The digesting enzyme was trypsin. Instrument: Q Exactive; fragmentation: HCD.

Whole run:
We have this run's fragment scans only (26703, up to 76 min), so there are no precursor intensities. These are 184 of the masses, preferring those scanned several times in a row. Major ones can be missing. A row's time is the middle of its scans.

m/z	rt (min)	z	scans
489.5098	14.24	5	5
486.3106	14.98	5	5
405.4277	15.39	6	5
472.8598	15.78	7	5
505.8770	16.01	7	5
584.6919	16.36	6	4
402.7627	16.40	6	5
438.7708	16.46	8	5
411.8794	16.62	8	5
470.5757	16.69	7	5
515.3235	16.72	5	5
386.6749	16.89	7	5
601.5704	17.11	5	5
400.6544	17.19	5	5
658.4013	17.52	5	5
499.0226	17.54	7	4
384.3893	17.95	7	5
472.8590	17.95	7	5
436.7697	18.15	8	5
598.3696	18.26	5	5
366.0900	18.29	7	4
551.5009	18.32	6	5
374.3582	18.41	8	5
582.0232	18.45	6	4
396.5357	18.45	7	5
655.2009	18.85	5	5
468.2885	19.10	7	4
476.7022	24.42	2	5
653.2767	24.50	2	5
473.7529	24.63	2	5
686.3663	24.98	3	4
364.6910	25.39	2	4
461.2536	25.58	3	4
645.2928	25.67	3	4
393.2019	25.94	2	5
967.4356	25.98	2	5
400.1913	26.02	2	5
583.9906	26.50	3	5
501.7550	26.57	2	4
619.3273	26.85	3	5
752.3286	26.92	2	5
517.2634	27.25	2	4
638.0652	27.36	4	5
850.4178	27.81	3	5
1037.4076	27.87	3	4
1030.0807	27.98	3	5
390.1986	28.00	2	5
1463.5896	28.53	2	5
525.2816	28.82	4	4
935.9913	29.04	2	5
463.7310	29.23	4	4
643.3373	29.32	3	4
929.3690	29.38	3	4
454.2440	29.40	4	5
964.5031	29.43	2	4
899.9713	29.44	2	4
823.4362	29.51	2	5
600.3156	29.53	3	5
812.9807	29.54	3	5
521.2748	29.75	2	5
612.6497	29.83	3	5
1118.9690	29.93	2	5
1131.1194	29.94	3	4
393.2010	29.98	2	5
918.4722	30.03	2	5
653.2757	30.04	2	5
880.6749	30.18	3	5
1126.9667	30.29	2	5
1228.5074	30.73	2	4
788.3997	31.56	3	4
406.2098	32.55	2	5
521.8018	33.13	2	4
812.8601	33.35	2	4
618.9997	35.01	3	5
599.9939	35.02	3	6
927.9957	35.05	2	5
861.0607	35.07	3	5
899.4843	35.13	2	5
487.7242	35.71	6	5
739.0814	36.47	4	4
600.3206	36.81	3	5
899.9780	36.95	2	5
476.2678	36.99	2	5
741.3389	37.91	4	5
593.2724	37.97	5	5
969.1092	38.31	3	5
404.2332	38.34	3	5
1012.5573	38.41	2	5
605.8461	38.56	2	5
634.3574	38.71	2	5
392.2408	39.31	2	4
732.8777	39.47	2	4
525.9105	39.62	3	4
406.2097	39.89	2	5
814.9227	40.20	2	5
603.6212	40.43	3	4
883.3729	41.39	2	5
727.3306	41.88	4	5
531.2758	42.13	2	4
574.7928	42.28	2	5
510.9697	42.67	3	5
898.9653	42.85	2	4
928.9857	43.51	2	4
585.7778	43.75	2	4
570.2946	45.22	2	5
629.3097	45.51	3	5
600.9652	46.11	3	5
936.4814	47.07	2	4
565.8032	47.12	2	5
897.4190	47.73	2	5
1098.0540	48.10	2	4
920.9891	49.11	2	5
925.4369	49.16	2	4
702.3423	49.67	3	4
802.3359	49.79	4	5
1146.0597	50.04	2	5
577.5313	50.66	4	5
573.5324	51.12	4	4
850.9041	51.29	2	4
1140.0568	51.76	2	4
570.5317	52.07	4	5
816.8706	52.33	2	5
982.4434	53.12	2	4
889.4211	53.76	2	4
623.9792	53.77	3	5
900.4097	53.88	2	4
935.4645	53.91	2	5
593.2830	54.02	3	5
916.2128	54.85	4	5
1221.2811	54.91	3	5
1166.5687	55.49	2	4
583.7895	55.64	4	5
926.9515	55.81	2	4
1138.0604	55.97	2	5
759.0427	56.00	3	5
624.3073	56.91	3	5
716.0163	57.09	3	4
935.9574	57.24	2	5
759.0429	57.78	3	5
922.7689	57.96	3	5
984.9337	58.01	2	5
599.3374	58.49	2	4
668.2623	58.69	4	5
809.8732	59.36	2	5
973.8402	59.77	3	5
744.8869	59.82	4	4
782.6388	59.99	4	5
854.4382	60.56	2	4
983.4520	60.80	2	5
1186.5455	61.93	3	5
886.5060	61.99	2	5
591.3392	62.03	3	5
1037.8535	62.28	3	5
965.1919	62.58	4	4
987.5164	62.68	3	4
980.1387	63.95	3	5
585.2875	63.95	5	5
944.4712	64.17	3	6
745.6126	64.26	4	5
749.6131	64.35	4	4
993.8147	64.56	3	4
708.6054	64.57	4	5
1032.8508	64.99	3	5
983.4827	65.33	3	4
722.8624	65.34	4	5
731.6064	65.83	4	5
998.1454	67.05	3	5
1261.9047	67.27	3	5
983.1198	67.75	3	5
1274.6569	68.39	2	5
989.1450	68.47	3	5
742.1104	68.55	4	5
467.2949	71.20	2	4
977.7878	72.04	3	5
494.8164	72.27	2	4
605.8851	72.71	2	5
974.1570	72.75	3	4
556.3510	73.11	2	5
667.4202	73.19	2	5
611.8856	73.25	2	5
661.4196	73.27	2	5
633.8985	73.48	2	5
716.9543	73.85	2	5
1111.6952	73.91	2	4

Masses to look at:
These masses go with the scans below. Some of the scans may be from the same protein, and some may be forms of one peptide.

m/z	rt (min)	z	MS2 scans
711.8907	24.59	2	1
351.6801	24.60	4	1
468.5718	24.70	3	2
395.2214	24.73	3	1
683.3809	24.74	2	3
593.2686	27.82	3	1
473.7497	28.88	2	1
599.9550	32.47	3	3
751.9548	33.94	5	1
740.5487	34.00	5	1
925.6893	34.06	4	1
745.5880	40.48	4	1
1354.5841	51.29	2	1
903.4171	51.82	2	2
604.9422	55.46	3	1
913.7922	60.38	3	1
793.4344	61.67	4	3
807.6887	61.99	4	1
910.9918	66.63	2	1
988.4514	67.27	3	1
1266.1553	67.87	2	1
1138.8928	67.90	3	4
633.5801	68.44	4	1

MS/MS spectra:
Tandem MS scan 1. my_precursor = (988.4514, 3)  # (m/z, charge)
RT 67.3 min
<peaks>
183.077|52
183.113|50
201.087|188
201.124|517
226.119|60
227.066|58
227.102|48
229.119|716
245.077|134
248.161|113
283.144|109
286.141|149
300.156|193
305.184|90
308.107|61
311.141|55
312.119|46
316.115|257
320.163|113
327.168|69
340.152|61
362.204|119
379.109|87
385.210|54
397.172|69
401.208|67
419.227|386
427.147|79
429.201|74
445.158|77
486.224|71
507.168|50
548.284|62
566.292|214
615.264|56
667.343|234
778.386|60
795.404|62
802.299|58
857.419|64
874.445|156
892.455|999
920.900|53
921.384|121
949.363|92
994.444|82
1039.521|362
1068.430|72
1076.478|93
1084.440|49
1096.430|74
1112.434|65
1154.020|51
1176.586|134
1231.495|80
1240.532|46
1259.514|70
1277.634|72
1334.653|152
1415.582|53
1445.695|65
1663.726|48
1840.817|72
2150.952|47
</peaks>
Possible identities:
* VEAEDLGVYYC(+57.02)W(+15.99)QGTHFPQTFGGGTK	0.75
Marked peaks: y(2) = 248.161, y(3) = 305.184, y(4) = 362.204, y(5) = 419.227, y(6) = 566.292, y(7) = 667.343, y(8) = 795.404, y(9) = 892.455, y(10) = 1039.521, y(11) = 1176.586, y(12) = 1277.634, y(13) = 1334.653, y(17)²⁺ = 994.444, y(18) = 2150.952, y(20)²⁺ = 1154.020, b(2) = 229.119, b(3) = 300.156, b(4) = 429.201, y(6)-H2O = 548.284, y(9)-H2O = 874.445, y(14)-NH3 = 1445.695, a(2) = 201.124, internal EA-H2O = 183.077, internal EA = 201.087, internal PQ = 226.119, internal ED-H2O = 227.066, internal ED = 245.077, internal DLG = 286.141, internal AED = 316.115, internal GVY = 320.163, internal PQT = 327.168, internal DLGV = 385.210, internal EAED = 445.158

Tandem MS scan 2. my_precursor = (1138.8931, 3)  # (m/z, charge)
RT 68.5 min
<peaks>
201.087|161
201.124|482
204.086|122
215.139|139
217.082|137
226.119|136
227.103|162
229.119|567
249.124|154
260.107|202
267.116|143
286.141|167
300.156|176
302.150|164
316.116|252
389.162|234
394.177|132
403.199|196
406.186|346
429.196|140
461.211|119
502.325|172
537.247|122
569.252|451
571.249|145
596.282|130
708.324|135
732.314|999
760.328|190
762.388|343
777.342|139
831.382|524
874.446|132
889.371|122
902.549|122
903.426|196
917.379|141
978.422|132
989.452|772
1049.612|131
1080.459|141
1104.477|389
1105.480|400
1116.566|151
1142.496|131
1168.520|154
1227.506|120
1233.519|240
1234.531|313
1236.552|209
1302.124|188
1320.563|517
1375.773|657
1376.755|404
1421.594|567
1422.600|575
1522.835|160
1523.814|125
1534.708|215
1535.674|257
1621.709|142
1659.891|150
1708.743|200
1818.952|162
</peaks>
Possible identities:
* VEAEDLGVYYC(+57.02)FQGSHFPYTFGGGTKLEIK at M+2	0.60
Marked peaks: y(4) = 502.325, y(10) = 1049.612, b(2) = 229.119, b(3) = 300.156, b(4) = 429.196, a(2) = 201.124

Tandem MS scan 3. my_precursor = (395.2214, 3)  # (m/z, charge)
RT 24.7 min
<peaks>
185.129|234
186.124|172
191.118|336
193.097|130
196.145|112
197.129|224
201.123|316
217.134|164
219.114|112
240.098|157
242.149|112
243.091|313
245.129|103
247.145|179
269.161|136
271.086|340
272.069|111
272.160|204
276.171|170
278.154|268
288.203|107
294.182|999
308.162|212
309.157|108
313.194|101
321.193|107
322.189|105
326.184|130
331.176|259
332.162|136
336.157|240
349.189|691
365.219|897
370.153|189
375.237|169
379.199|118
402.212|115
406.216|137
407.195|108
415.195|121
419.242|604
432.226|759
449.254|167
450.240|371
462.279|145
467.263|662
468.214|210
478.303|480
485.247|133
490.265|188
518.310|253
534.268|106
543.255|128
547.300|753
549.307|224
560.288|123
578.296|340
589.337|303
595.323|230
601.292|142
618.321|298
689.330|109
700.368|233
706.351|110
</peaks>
Possible identities:
* KGYTQQLAFK	0.99
Marked peaks: y(2) = 294.182, y(3) = 365.219, y(4) = 478.303, b(2) = 186.124, b(3) = 349.189, b(4) = 450.240, b(5) = 578.296, b(6) = 706.351, y(2)-H2O = 276.171, y(5)-NH3 = 589.337, b(3)-H2O = 331.176, b(3)-NH3 = 332.162, b(4)-H2O = 432.226, b(5)-H2O = 560.288, b(6)-NH3 = 689.330, a(3) = 321.193

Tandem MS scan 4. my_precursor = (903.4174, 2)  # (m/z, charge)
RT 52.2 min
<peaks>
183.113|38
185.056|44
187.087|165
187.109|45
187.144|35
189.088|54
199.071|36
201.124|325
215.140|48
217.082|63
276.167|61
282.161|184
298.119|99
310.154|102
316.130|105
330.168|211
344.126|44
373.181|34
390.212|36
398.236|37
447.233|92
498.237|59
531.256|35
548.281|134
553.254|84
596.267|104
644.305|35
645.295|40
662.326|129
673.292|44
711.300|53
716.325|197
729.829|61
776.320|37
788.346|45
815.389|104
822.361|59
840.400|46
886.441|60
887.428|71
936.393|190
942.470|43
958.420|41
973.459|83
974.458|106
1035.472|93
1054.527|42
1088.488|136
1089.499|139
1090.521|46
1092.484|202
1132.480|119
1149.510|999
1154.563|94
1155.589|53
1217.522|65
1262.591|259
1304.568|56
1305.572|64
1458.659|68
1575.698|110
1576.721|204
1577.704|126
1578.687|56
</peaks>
Possible identities:
* LSSLTSEDSAVYFC(+57.02)AR	0.90
Marked peaks: y(4) = 553.254, y(5) = 716.325, y(6) = 815.389, y(7) = 886.441, y(8) = 973.459, y(9) = 1088.488, y(10) = 1217.522, y(11) = 1304.568, b(2) = 201.124, b(11) = 1090.521, b(2)-H2O = 183.113, y(9) M+1 = 1089.499, y(11) M+1 = 1305.572

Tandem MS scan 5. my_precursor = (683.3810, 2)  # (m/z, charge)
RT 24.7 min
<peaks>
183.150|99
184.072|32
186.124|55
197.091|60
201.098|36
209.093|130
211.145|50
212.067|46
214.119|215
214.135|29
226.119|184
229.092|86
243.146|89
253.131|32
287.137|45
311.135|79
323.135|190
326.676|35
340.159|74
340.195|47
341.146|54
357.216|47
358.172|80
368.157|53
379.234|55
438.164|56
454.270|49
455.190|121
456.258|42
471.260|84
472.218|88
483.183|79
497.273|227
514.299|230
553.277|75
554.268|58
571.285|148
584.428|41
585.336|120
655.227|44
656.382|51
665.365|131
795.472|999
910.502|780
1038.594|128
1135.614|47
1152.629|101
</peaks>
Possible identities:
* VNNKDLPAPIER	0.98
Marked peaks: y(4) = 514.299, y(5) = 585.336, y(7) = 795.472, y(8) = 910.502, y(9) = 1038.594, y(10) = 1152.629, b(2) = 214.119, b(4) = 456.258, b(5) = 571.285, y(2)-NH3 = 287.137, y(4)-NH3 = 497.273, y(6)-NH3 = 665.365, y(10)-NH3 = 1135.614, b(2)-NH3 = 197.091, b(3)-NH3 = 311.135, b(5)-H2O = 553.277, a(2) = 186.124, internal LP-CO = 183.150, internal NN-CO = 201.098, internal LP = 211.145, internal NN = 229.092, internal NK = 243.146, internal KDL = 357.216, internal NKD = 358.172, internal LPAP = 379.234, internal KDLP = 454.270, internal NKDL = 471.260, internal NNKD = 472.218

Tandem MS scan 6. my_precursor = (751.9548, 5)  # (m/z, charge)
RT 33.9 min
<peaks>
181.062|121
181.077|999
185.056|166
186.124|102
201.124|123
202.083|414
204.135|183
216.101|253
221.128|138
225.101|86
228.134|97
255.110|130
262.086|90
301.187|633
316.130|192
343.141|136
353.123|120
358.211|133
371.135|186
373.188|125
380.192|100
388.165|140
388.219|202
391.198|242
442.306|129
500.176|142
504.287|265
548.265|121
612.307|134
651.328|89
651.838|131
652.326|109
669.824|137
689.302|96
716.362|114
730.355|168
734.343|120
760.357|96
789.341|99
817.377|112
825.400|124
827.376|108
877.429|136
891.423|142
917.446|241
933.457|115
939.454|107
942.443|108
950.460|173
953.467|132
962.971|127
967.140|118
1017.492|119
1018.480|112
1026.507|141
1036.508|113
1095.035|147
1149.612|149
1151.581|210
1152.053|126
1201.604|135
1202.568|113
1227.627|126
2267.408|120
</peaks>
Possible identities:
* SNWEAGNTFTC(+57.02)SVLHEGLHNHHTEK(+57.02)SLSHSPGK	0.30
* SNWEAGNTFTC(+57.02)SVLHEGLHNHHTE(+57.02)KSLSHSPGK	0.05
The peaks do not settle the modification site.
Marked peaks (best match): y(2) = 204.135, y(3) = 301.187, y(4) = 388.219, y(6) = 612.307, y(11) = 1227.627, y(16)²⁺ = 933.457, y(18)²⁺ = 1026.507, y(19)²⁺ = 1095.035, y(19)³⁺ = 730.355, y(20)²⁺ = 1151.581, b(2) = 202.083, b(3) = 388.165, y(2)-H2O = 186.124, y(17)-NH3²⁺ = 953.467, y(18)-H2O²⁺ = 1017.492, b(2)-NH3 = 185.056, b(3)-NH3 = 371.135, b(4)-NH3 = 500.176, internal LHE = 380.192

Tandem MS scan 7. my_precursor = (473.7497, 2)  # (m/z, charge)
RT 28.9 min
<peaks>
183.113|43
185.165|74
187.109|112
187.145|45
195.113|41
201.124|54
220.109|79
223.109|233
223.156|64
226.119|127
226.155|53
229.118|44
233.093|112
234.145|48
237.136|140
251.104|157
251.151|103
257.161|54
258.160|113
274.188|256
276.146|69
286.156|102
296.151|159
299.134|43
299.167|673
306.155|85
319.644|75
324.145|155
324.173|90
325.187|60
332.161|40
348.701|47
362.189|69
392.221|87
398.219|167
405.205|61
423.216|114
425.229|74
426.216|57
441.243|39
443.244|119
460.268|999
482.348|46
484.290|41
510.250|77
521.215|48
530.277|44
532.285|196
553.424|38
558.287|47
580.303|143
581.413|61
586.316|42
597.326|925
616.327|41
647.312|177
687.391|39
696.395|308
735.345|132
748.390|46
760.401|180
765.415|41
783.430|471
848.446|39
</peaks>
Possible identities:
* YSVHWVR	0.99
Marked peaks: y(2) = 274.188, y(3) = 460.268, y(4) = 597.326, y(4)²⁺ = 299.167, y(5) = 696.395, y(5)²⁺ = 348.701, y(6) = 783.430, y(6)²⁺ = 392.221, b(2) = 251.104, y(2)-NH3 = 257.161, y(3)-NH3 = 443.244, y(4)-NH3 = 580.303, y(6)-H2O = 765.415, b(2)-H2O = 233.093, b(3)-H2O = 332.161, a(2) = 223.109, internal SV = 187.109, internal VH = 237.136, internal WV-CO = 258.160, internal WV = 286.156, internal HW-CO = 296.151, internal HW = 324.145, internal VHW = 423.216, internal SVHW = 510.250

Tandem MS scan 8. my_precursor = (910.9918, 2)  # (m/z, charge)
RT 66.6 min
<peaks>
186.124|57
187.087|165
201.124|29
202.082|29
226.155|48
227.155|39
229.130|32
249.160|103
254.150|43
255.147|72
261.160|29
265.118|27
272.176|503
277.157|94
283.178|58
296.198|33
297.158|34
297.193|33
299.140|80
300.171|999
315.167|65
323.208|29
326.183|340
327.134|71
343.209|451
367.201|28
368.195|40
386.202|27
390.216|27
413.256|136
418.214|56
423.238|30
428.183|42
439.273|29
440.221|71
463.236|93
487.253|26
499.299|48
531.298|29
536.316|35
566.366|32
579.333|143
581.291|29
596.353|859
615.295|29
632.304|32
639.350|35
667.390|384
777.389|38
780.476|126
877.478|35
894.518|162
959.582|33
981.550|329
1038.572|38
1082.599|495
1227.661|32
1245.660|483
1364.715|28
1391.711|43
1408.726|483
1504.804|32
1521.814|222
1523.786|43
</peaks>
Possible identities:
* LWIYYTSNLAPGVPAR	0.99
Marked peaks: y(3) = 343.209, y(5) = 499.299, y(6) = 596.353, y(7) = 667.390, y(8) = 780.476, y(9) = 894.518, y(10) = 981.550, y(11) = 1082.599, y(12) = 1245.660, y(13) = 1408.726, y(14) = 1521.814, b(2) = 300.171, b(3) = 413.256, y(2)-NH3 = 229.130, y(3)-NH3 = 326.183, y(12)-H2O = 1227.661, y(13)-NH3 = 1391.711, a(2) = 272.176, internal SN = 202.082, internal IY-CO = 249.160, internal PGV = 254.150, internal YT = 265.118, internal IY = 277.157, internal SNL-H2O = 297.158, internal YY-CO = 299.140, internal SNL = 315.167, internal YY = 327.134, internal SNLA = 386.202, internal YYT = 428.183, internal IYY = 440.221, internal WIY = 463.236

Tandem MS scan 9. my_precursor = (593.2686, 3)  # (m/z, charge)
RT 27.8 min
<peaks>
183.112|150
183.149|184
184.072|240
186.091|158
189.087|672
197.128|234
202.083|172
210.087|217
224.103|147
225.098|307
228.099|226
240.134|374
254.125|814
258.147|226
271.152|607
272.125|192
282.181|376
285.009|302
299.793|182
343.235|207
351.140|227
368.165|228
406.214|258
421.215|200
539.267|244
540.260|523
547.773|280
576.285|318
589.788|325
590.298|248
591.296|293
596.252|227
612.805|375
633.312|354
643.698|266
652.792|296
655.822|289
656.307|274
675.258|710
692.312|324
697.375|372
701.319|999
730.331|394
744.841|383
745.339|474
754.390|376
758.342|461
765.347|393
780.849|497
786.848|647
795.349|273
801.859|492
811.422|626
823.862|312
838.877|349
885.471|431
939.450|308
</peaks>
Possible identities:
* TSTSPIVKSFNRNEC(+57.02) + a calcium ion in place of two protons (+37.947 Da) (site open)	0.40
Marked peaks: y(9)²⁺ = 596.252, y(10)²⁺ = 652.792, y(11)²⁺ = 701.319, y(12)²⁺ = 744.841, y(13)²⁺ = 795.349, y(14)²⁺ = 838.877, b(2) = 189.087, y(11)-H2O²⁺ = 692.312, y(13)-NH3²⁺ = 786.848, b(3)-H2O = 272.125, y(12)²⁺ M+1 = 745.339

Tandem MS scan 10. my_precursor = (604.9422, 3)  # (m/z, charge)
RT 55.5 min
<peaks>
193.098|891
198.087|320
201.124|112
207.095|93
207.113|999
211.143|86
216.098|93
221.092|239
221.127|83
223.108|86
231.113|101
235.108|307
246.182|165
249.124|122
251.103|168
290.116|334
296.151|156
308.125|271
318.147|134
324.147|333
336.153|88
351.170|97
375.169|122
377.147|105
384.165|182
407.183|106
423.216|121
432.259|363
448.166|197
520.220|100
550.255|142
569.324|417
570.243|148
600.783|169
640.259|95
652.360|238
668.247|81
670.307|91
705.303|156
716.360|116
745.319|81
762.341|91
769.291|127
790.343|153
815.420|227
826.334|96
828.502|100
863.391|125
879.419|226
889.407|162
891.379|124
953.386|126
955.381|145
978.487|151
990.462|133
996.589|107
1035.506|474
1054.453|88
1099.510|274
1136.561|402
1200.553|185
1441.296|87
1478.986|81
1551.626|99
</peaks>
Possible identities:
* ASGYSFTGYYM(+15.99)HWVK	0.99
Marked peaks: y(2) = 246.182, y(3) = 432.259, y(4) = 569.324, y(5) = 716.360, y(6) = 879.419, y(8) = 1099.510, y(8)²⁺ = 550.255, y(9) = 1200.553, y(9)²⁺ = 600.783, b(3) = 216.098, y(5)-CH4SO = 652.360, y(6)-CH4SO = 815.420, y(7)-CH4SO = 978.487, y(8)-CH4SO = 1035.506, y(9)-CH4SO = 1136.561, y(12)-H2O²⁺ = 790.343, b(3)-H2O = 198.087, internal SGY-H2O = 290.116, internal SGY = 308.125, internal SFT-H2O = 318.147, internal SFT = 336.153, internal HWV = 423.216, internal YM(+15.99)H = 448.166

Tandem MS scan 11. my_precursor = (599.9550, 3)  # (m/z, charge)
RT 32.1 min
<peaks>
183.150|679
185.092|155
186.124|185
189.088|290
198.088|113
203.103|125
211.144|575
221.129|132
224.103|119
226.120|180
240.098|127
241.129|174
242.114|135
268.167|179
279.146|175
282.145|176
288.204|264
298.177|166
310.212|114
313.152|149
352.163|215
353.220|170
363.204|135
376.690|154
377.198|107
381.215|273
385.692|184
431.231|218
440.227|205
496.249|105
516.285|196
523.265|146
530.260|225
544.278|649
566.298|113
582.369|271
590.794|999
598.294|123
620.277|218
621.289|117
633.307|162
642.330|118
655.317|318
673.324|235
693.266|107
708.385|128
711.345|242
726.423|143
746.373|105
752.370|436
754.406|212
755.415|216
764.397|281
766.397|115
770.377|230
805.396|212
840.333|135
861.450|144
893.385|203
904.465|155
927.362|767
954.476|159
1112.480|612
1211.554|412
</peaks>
Possible identities:
* TSTSPIVK(+58.01)SFNRNEC(+57.02)	0.35
Marked peaks: y(8) = 1112.480, y(9) = 1211.554, y(11)²⁺ = 711.345, y(13)²⁺ = 805.396, b(2) = 189.088

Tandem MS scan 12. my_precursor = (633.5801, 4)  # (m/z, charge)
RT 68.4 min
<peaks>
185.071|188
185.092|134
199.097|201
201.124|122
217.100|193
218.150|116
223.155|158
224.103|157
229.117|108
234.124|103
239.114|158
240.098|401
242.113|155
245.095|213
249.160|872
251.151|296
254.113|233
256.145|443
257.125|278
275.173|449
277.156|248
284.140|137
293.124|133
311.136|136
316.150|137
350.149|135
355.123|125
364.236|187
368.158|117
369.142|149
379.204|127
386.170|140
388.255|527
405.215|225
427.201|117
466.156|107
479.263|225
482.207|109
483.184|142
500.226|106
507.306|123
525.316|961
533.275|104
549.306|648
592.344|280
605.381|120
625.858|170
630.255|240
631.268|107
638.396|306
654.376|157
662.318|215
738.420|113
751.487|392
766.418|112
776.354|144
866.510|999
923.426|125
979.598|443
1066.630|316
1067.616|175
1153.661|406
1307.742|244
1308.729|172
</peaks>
Possible identities:
* YIQQENFWIGPSSIDLIHLGAK at M+2	0.65
* YIQQEN(+0.98)FWIGPSSIDLIHLGAK at M+1	0.25
A deamidated peptide is hard to tell from a heavier isotope of the unmodified one.
Marked peaks (best match): y(2) = 218.150, y(3) = 275.173, y(4) = 388.255, y(5) = 525.316, y(6) = 638.396, y(7) = 751.487, y(8) = 866.510, y(9) = 979.598, y(10) = 1066.630, y(11) = 1153.661, y(12)²⁺ = 625.858, y(13) = 1307.742, y(13)²⁺ = 654.376, b(2) = 277.156, b(3) = 405.215, b(4) = 533.275, b(5) = 662.318, b(6) = 776.354, b(7) = 923.426, y(2)-NH3 = 201.124, a(2) = 249.160, internal PS = 185.092, internal IH-CO = 223.155, internal GPS-H2O = 224.103, internal ID = 229.117, internal GPS = 242.113, internal IH = 251.151, internal QQ = 257.125, internal SID = 316.150, internal LIH = 364.236, internal QQE-H2O = 368.158, internal QQE = 386.170, internal DLIH = 479.263

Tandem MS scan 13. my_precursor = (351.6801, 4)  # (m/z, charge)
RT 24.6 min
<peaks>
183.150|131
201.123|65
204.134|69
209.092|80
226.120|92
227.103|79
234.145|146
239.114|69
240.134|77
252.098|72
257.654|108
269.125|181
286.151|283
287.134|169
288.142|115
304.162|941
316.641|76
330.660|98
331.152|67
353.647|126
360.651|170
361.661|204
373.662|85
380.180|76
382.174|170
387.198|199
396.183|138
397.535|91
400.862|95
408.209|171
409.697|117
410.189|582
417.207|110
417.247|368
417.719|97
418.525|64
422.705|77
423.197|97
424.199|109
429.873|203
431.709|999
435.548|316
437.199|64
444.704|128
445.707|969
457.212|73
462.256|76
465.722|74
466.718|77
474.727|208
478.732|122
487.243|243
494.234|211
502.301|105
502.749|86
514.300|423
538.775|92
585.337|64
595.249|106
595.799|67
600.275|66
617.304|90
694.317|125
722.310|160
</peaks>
Possible identities:
* VNNKDLPAPIER and a calcium ion in place of two protons (+37.947 Da), position not fixed by the fragments	0.90
Marked peaks: y(2) = 304.162, y(3) = 417.247, y(4) = 514.300, y(4)²⁺ = 257.654, y(5) = 585.337, y(8)²⁺ = 474.727, y(9)²⁺ = 538.775, y(10)²⁺ = 595.799, y(10)³⁺ = 397.535, y(11)³⁺ = 435.548, b(6) = 722.310, b(6)²⁺ = 361.661, b(7)²⁺ = 410.189, b(8)²⁺ = 445.707, b(9)²⁺ = 494.234, y(2)-H2O = 286.151, y(2)-NH3 = 287.134, y(8)-H2O²⁺ = 465.722, a(6) = 694.317

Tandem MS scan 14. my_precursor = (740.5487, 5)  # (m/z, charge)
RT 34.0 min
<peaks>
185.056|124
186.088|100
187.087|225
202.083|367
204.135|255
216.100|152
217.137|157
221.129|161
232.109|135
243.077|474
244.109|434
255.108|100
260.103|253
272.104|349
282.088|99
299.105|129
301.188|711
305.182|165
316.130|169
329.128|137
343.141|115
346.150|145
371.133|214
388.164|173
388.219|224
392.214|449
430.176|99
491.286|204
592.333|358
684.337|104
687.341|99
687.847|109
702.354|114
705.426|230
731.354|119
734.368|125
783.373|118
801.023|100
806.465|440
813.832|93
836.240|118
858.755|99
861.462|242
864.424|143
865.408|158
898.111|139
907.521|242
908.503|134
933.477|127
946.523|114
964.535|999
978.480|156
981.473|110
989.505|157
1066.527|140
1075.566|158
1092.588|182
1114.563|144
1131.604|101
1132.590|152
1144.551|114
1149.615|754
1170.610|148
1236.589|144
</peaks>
Possible identities:
* SNWEAGNTFTC(+57.02)SVLHEGLHNHHTEKSLSHSPGK	0.90
Marked peaks: y(2) = 204.135, y(3) = 301.188, y(4) = 388.219, y(11) = 1170.610, y(17)²⁺ = 933.477, y(19)²⁺ = 1066.527, y(23)³⁺ = 864.424, y(24)³⁺ = 898.111, b(2) = 202.083, b(3) = 388.164, y(20)-NH3²⁺ = 1114.563, b(2)-NH3 = 185.056, b(3)-NH3 = 371.133, internal NWE = 430.176

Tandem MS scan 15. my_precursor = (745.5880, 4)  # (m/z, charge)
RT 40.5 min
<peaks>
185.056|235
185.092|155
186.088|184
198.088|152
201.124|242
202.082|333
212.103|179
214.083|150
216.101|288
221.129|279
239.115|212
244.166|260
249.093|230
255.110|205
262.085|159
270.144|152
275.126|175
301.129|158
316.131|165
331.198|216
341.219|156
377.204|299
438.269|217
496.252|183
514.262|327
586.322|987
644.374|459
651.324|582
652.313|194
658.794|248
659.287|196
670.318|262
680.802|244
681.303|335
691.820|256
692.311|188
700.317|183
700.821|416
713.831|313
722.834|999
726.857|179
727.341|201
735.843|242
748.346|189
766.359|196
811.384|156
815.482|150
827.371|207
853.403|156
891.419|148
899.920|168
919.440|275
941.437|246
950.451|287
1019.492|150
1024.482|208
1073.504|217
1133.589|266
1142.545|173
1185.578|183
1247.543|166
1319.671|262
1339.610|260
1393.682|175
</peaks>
Possible identities:
* VTM(+15.99)TC(+57.02)SASSSISYMHWYQQKPGTSPK at M+1	0.80
Marked peaks: y(2) = 244.166, y(3) = 331.198, y(6) = 586.322, y(10) = 1133.589, y(11) = 1319.671, y(15)²⁺ = 919.440, y(17)²⁺ = 1019.492, y(21)²⁺ = 1185.578, b(2) = 201.124, y(11)-H2O²⁺ = 651.324

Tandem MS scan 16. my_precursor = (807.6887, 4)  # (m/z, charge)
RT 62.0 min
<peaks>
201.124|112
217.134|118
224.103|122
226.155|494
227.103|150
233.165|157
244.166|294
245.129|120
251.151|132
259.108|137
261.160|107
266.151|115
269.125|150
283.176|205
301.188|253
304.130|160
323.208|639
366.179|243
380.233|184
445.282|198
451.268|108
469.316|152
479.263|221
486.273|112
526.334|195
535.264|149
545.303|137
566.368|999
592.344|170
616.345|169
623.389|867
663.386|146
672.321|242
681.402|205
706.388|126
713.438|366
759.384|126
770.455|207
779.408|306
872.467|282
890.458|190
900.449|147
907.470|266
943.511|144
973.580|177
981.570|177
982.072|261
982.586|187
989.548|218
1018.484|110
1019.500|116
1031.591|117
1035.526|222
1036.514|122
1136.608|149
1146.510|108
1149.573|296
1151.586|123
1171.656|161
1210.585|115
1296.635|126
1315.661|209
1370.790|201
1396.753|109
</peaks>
Possible identities:
* IPK(+57.02)PSTPPGSSC(+57.02)PPGNILGGPSVFIFPPKPK	0.20
* (+57.02)-IPKPSTPPGSSC(+57.02)PPGNILGGPSVFIFPPKPK	0.15
The peaks do not settle the modification site.
Marked peaks (best match): y(2) = 244.166, y(4) = 469.316, y(5) = 566.368, y(6) = 713.438, y(13) = 1370.790, y(19)²⁺ = 981.570, b(6) = 681.402, b(15)²⁺ = 759.384, y(2)-H2O = 226.155, b(6)-H2O = 663.386, internal PGN = 269.125, internal PPK = 323.208, internal PPGN = 366.179, internal PK(+57.02)P = 380.233, internal PPGNI = 479.263, internal PPGNIL = 592.344, y(19)²⁺ M+1 = 982.072

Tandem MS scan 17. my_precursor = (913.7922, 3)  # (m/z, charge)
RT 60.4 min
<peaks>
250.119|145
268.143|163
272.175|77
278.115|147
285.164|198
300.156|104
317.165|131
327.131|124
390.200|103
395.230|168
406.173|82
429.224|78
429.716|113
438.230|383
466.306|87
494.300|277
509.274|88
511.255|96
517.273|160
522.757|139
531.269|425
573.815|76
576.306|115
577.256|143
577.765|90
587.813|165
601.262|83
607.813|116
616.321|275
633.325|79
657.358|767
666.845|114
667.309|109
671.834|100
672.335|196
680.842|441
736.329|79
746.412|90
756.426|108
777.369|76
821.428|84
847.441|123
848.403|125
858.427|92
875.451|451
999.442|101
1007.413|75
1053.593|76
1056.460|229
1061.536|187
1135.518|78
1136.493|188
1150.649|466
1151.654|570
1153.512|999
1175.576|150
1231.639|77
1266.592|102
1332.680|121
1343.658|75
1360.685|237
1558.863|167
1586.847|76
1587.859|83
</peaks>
Possible identities:
* QRPGHGLEWIGEILPGSGSTNYNEK	0.99
Marked peaks: y(3) = 390.200, y(5) = 667.309, y(9) = 999.442, y(10) = 1056.460, y(11) = 1153.512, y(11)²⁺ = 577.256, y(12) = 1266.592, b(2) = 285.164, b(5) = 576.306, b(6) = 633.325, b(6)²⁺ = 317.165, b(7) = 746.412, b(8) = 875.451, b(8)²⁺ = 438.230, b(9) = 1061.536, b(9)²⁺ = 531.269, b(10)²⁺ = 587.813, b(11) = 1231.639, b(11)²⁺ = 616.321, b(12) = 1360.685, b(12)²⁺ = 680.842, b(14) = 1586.847, b(22)²⁺ = 1175.576, y(11)-H2O = 1135.518, y(11)-NH3 = 1136.493, b(2)-NH3 = 268.143, b(8)-NH3 = 858.427, b(8)-H2O²⁺ = 429.224, b(8)-NH3²⁺ = 429.716, b(9)-NH3²⁺ = 522.757, b(11)-NH3²⁺ = 607.813, b(12)-NH3 = 1343.658, b(12)-H2O²⁺ = 671.834, b(12)-NH3²⁺ = 672.335, a(12) = 1332.680, a(14) = 1558.863, internal NY-CO = 250.119, internal NY = 278.115, internal GLE = 300.156, b(14) M+1 = 1587.859

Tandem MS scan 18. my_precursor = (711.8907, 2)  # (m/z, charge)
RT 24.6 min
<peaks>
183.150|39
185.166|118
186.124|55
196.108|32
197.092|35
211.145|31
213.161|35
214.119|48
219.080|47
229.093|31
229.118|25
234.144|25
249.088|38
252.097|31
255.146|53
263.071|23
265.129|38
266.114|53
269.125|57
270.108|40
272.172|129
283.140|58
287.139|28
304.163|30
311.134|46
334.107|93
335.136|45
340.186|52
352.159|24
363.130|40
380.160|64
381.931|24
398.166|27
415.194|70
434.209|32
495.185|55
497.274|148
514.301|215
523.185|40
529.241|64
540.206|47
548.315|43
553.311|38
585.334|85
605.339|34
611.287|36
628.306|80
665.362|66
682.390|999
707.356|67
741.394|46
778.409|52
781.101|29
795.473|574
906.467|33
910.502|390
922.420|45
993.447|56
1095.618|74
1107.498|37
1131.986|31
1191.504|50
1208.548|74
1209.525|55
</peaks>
Against scan 5, the neutral mass is about 57.02 Da heavier. The peaks in common include scan 5's b(2), y(4), y(5), y(7) and y(8). Shifted by that mass: scan 5's b(5) to 628.306, y(9) to 1095.618.
Possible identities:
* VNNK(+57.02)DLPAPIER	0.75
Marked peaks: y(2) = 304.163, y(4) = 514.301, y(5) = 585.334, y(6) = 682.390, y(7) = 795.473, y(8) = 910.502, y(9) = 1095.618, y(9)²⁺ = 548.315, y(10)²⁺ = 605.339, b(2) = 214.119, b(5) = 628.306, b(6) = 741.394, y(2)-NH3 = 287.139, y(4)-NH3 = 497.274, y(6)-NH3 = 665.362, b(2)-H2O = 196.108, b(2)-NH3 = 197.092, b(3)-NH3 = 311.134, b(5)-NH3 = 611.287, a(2) = 186.124, internal LP-CO = 183.150, internal LP = 211.145, internal NN = 229.093, internal DL = 229.118, internal PIE = 340.186, internal NK(+57.02)D = 415.194, internal NNK(+57.02)D = 529.241

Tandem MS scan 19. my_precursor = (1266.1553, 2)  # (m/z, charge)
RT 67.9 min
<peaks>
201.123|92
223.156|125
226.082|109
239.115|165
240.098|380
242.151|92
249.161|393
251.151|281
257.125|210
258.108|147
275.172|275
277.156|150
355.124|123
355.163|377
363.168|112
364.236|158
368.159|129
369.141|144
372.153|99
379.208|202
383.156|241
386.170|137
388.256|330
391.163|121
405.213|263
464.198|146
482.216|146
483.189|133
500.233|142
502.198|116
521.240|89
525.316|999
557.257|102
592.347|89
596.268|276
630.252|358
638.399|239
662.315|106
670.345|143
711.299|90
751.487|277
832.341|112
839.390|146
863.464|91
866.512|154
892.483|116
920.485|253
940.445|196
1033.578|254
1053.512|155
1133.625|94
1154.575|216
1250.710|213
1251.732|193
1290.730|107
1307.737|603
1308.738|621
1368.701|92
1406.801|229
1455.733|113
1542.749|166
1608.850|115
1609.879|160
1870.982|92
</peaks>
Possible identities:
* YIQQEN(+0.98)FWIGPSSIDLIHLGAK at M+1	0.80
* YIQQENFWIGPSSIDLIHLGAK at M+2	0.05
A deamidated peptide is hard to tell from a heavier isotope of the unmodified one.
Marked peaks (best match): y(3) = 275.172, y(4) = 388.256, y(5) = 525.316, y(6) = 638.399, y(7) = 751.487, y(8) = 866.512, y(12) = 1250.710, y(13) = 1307.737, b(2) = 277.156, b(3) = 405.213, b(5) = 662.315, y(2)-NH3 = 201.123, a(2) = 249.161, internal LGA = 242.151, internal LIH = 364.236, internal QQE-H2O = 368.159, internal HLGA = 379.208, internal QQE = 386.170, internal PSSID = 500.233, y(13) M+1 = 1308.738

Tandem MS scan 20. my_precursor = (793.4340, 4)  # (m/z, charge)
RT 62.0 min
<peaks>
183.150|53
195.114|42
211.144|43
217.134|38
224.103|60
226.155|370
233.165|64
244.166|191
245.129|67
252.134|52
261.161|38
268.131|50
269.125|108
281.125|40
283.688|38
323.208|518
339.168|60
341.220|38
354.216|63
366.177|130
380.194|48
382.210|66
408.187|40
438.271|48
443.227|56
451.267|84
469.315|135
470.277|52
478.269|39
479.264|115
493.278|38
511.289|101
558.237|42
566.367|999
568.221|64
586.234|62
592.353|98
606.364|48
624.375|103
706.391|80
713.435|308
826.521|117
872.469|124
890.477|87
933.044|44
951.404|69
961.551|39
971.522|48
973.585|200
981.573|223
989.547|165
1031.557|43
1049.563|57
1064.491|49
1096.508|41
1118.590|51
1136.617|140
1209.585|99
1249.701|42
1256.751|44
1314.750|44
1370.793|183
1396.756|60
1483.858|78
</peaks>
Possible identities:
* IPKPSTPPGSSC(+57.02)PPGNILGGPSVFIFPPKPK	0.90
Marked peaks: y(2) = 244.166, y(4) = 469.315, y(5) = 566.367, y(5)²⁺ = 283.688, y(6) = 713.435, y(7) = 826.521, y(8) = 973.585, y(11) = 1256.751, y(13) = 1370.793, y(14) = 1483.858, y(18)²⁺ = 933.044, y(19)²⁺ = 981.573, b(2) = 211.144, b(6) = 624.375, b(11) = 1049.563, b(12) = 1209.585, y(2)-H2O = 226.155, b(6)-H2O = 606.364, b(11)-H2O = 1031.557, a(2) = 183.150, internal PP = 195.114, internal FP-CO = 217.134, internal FI-CO = 233.165, internal FP = 245.129, internal PPG = 252.134, internal FI = 261.161, internal PGN = 269.125, internal PKP = 323.208, internal PPGS = 339.168, internal NIL = 341.220, internal PPGN = 366.177, internal PGNI = 382.210, internal FPPK = 470.277, internal PPGNI = 479.264, internal PKPST = 511.289, internal PPGSSC(+57.02) = 586.234

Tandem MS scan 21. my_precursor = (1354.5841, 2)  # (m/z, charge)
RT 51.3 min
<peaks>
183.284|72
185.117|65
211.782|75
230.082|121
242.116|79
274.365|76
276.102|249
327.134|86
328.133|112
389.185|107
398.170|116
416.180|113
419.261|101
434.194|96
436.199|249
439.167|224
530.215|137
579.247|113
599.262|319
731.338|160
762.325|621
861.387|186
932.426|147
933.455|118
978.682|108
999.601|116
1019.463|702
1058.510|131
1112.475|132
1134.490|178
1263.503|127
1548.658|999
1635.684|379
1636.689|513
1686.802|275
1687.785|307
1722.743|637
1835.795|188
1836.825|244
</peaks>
Possible identities:
* SSSTAYM(+15.99)QLSSPTSEDSAVYYC(+57.02)TR at M+1	0.90
Marked peaks: y(3) = 436.199, y(4) = 599.262, y(5) = 762.325, y(6) = 861.387, y(7) = 932.426, y(8) = 1019.463, y(9) = 1134.490, y(13) = 1548.658, y(14) = 1635.684, y(15) = 1722.743, y(16) = 1835.795, b(5) = 434.194, b(5)-H2O = 416.180, b(6)-H2O = 579.247, internal M(+15.99)Q = 276.102, internal YY = 327.134, internal M(+15.99)QL = 389.185, internal YM(+15.99)Q = 439.167, y(14) M+1 = 1636.689

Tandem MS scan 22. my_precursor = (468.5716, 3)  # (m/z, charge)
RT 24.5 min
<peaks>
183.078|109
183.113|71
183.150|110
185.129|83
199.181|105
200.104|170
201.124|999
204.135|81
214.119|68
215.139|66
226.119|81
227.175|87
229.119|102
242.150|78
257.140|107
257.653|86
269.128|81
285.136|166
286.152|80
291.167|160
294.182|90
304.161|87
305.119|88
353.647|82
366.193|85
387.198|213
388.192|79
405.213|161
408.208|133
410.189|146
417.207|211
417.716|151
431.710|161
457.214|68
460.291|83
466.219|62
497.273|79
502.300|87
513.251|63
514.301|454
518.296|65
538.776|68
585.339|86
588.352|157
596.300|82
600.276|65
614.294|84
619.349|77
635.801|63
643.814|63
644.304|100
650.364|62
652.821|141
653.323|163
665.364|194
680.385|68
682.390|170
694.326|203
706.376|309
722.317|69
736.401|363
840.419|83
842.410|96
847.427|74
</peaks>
The same neutral mass as scan 13, in a different charge state and at about the same time. Shared peaks include scan 13's b(6), b(7)²⁺, y(2), y(4), y(4)²⁺, y(5) and y(9)²⁺.
Possible identities:
* VNNKDLPAPIER with a calcium ion in place of two protons (+37.947 Da); the site is not settled	0.90
Marked peaks: y(2) = 304.161, y(4) = 514.301, y(4)²⁺ = 257.653, y(5) = 585.339, y(6) = 682.390, y(9)²⁺ = 538.776, y(11)²⁺ = 652.821, b(2) = 214.119, b(5)²⁺ = 305.119, b(6) = 722.317, b(7)²⁺ = 410.189, y(2)-H2O = 286.152, y(4)-NH3 = 497.273, y(6)-NH3 = 665.364, y(8)-NH3²⁺ = 466.219, y(11)-H2O²⁺ = 643.814, y(11)-NH3²⁺ = 644.304, a(6) = 694.326, y(11)²⁺ M+1 = 653.323

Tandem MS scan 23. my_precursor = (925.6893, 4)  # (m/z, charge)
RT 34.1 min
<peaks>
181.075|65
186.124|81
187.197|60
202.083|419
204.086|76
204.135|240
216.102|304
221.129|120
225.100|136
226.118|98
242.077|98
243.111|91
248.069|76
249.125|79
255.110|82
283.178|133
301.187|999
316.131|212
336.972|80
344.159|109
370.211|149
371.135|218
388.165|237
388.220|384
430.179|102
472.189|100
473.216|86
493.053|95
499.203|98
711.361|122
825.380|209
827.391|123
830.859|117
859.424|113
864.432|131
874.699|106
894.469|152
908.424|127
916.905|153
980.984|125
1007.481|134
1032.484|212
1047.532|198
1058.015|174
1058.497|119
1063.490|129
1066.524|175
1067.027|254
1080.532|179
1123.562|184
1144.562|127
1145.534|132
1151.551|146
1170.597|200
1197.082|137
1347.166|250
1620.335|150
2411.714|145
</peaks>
Possible identities:
* SNWEAGNTFTC(+57.02)SVLHEGLHNHHTEKSLSHSPGK at M+1	0.50
* SNWEAGNTFTC(+57.02)SVLHEGLHN(+0.98)HHTEKSLSHSPGK	0.30
A deamidated peptide is hard to tell from a heavier isotope of the unmodified one.
Marked peaks (best match): y(2) = 204.135, y(3) = 301.187, y(4) = 388.220, y(19)²⁺ = 1066.524, y(19)³⁺ = 711.361, y(23)³⁺ = 864.432, b(2) = 202.083, b(3) = 388.165, y(2)-H2O = 186.124, y(3)-H2O = 283.178, y(4)-H2O = 370.211, y(19)-NH3²⁺ = 1058.015, b(3)-NH3 = 371.135, b(4)-H2O = 499.203, internal AGN = 243.111, internal AGNT = 344.159, y(19)²⁺ M+1 = 1067.027

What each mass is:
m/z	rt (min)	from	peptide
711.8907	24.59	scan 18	VNNK(+57.02)DLPAPIER (uncertain)
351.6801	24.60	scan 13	VNNKDLPAPIER and a calcium ion in place of two protons (+37.947 Da), position not fixed by the fragments
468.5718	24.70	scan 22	VNNKDLPAPIER with a calcium ion in place of two protons (+37.947 Da) (unlocalised)
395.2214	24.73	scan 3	KGYTQQLAFK
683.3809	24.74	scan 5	VNNKDLPAPIER
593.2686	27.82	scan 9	TSTSPIVKSFNRNEC(+57.02) plus a calcium ion in place of two protons (+37.947 Da), site not determined (only a guess)
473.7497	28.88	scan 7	YSVHWVR
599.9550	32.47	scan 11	TSTSPIVK(+58.01)SFNRNEC(+57.02) (only a guess)
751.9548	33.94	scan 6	SNWEAGNTFTC(+57.02)SVLHEGLHNHHTEK(+57.02)SLSHSPGK (only a guess)
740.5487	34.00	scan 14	SNWEAGNTFTC(+57.02)SVLHEGLHNHHTEKSLSHSPGK
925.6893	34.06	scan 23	SNWEAGNTFTC(+57.02)SVLHEGLHNHHTEKSLSHSPGK at M+1 (only a guess)
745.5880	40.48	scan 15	VTM(+15.99)TC(+57.02)SASSSISYMHWYQQKPGTSPK at M+1 (uncertain)
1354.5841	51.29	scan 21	SSSTAYM(+15.99)QLSSPTSEDSAVYYC(+57.02)TR at M+1
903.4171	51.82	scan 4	LSSLTSEDSAVYFC(+57.02)AR
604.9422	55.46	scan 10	ASGYSFTGYYM(+15.99)HWVK
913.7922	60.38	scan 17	QRPGHGLEWIGEILPGSGSTNYNEK
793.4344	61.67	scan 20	IPKPSTPPGSSC(+57.02)PPGNILGGPSVFIFPPKPK
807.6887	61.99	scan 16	IPK(+57.02)PSTPPGSSC(+57.02)PPGNILGGPSVFIFPPKPK (only a guess)
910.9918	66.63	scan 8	LWIYYTSNLAPGVPAR
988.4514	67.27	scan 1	VEAEDLGVYYC(+57.02)W(+15.99)QGTHFPQTFGGGTK (uncertain)
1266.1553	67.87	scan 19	YIQQEN(+0.98)FWIGPSSIDLIHLGAK at M+1 (uncertain)
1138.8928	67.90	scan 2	VEAEDLGVYYC(+57.02)FQGSHFPYTFGGGTKLEIK at M+2 (uncertain)
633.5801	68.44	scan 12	YIQQENFWIGPSSIDLIHLGAK at M+2 (uncertain)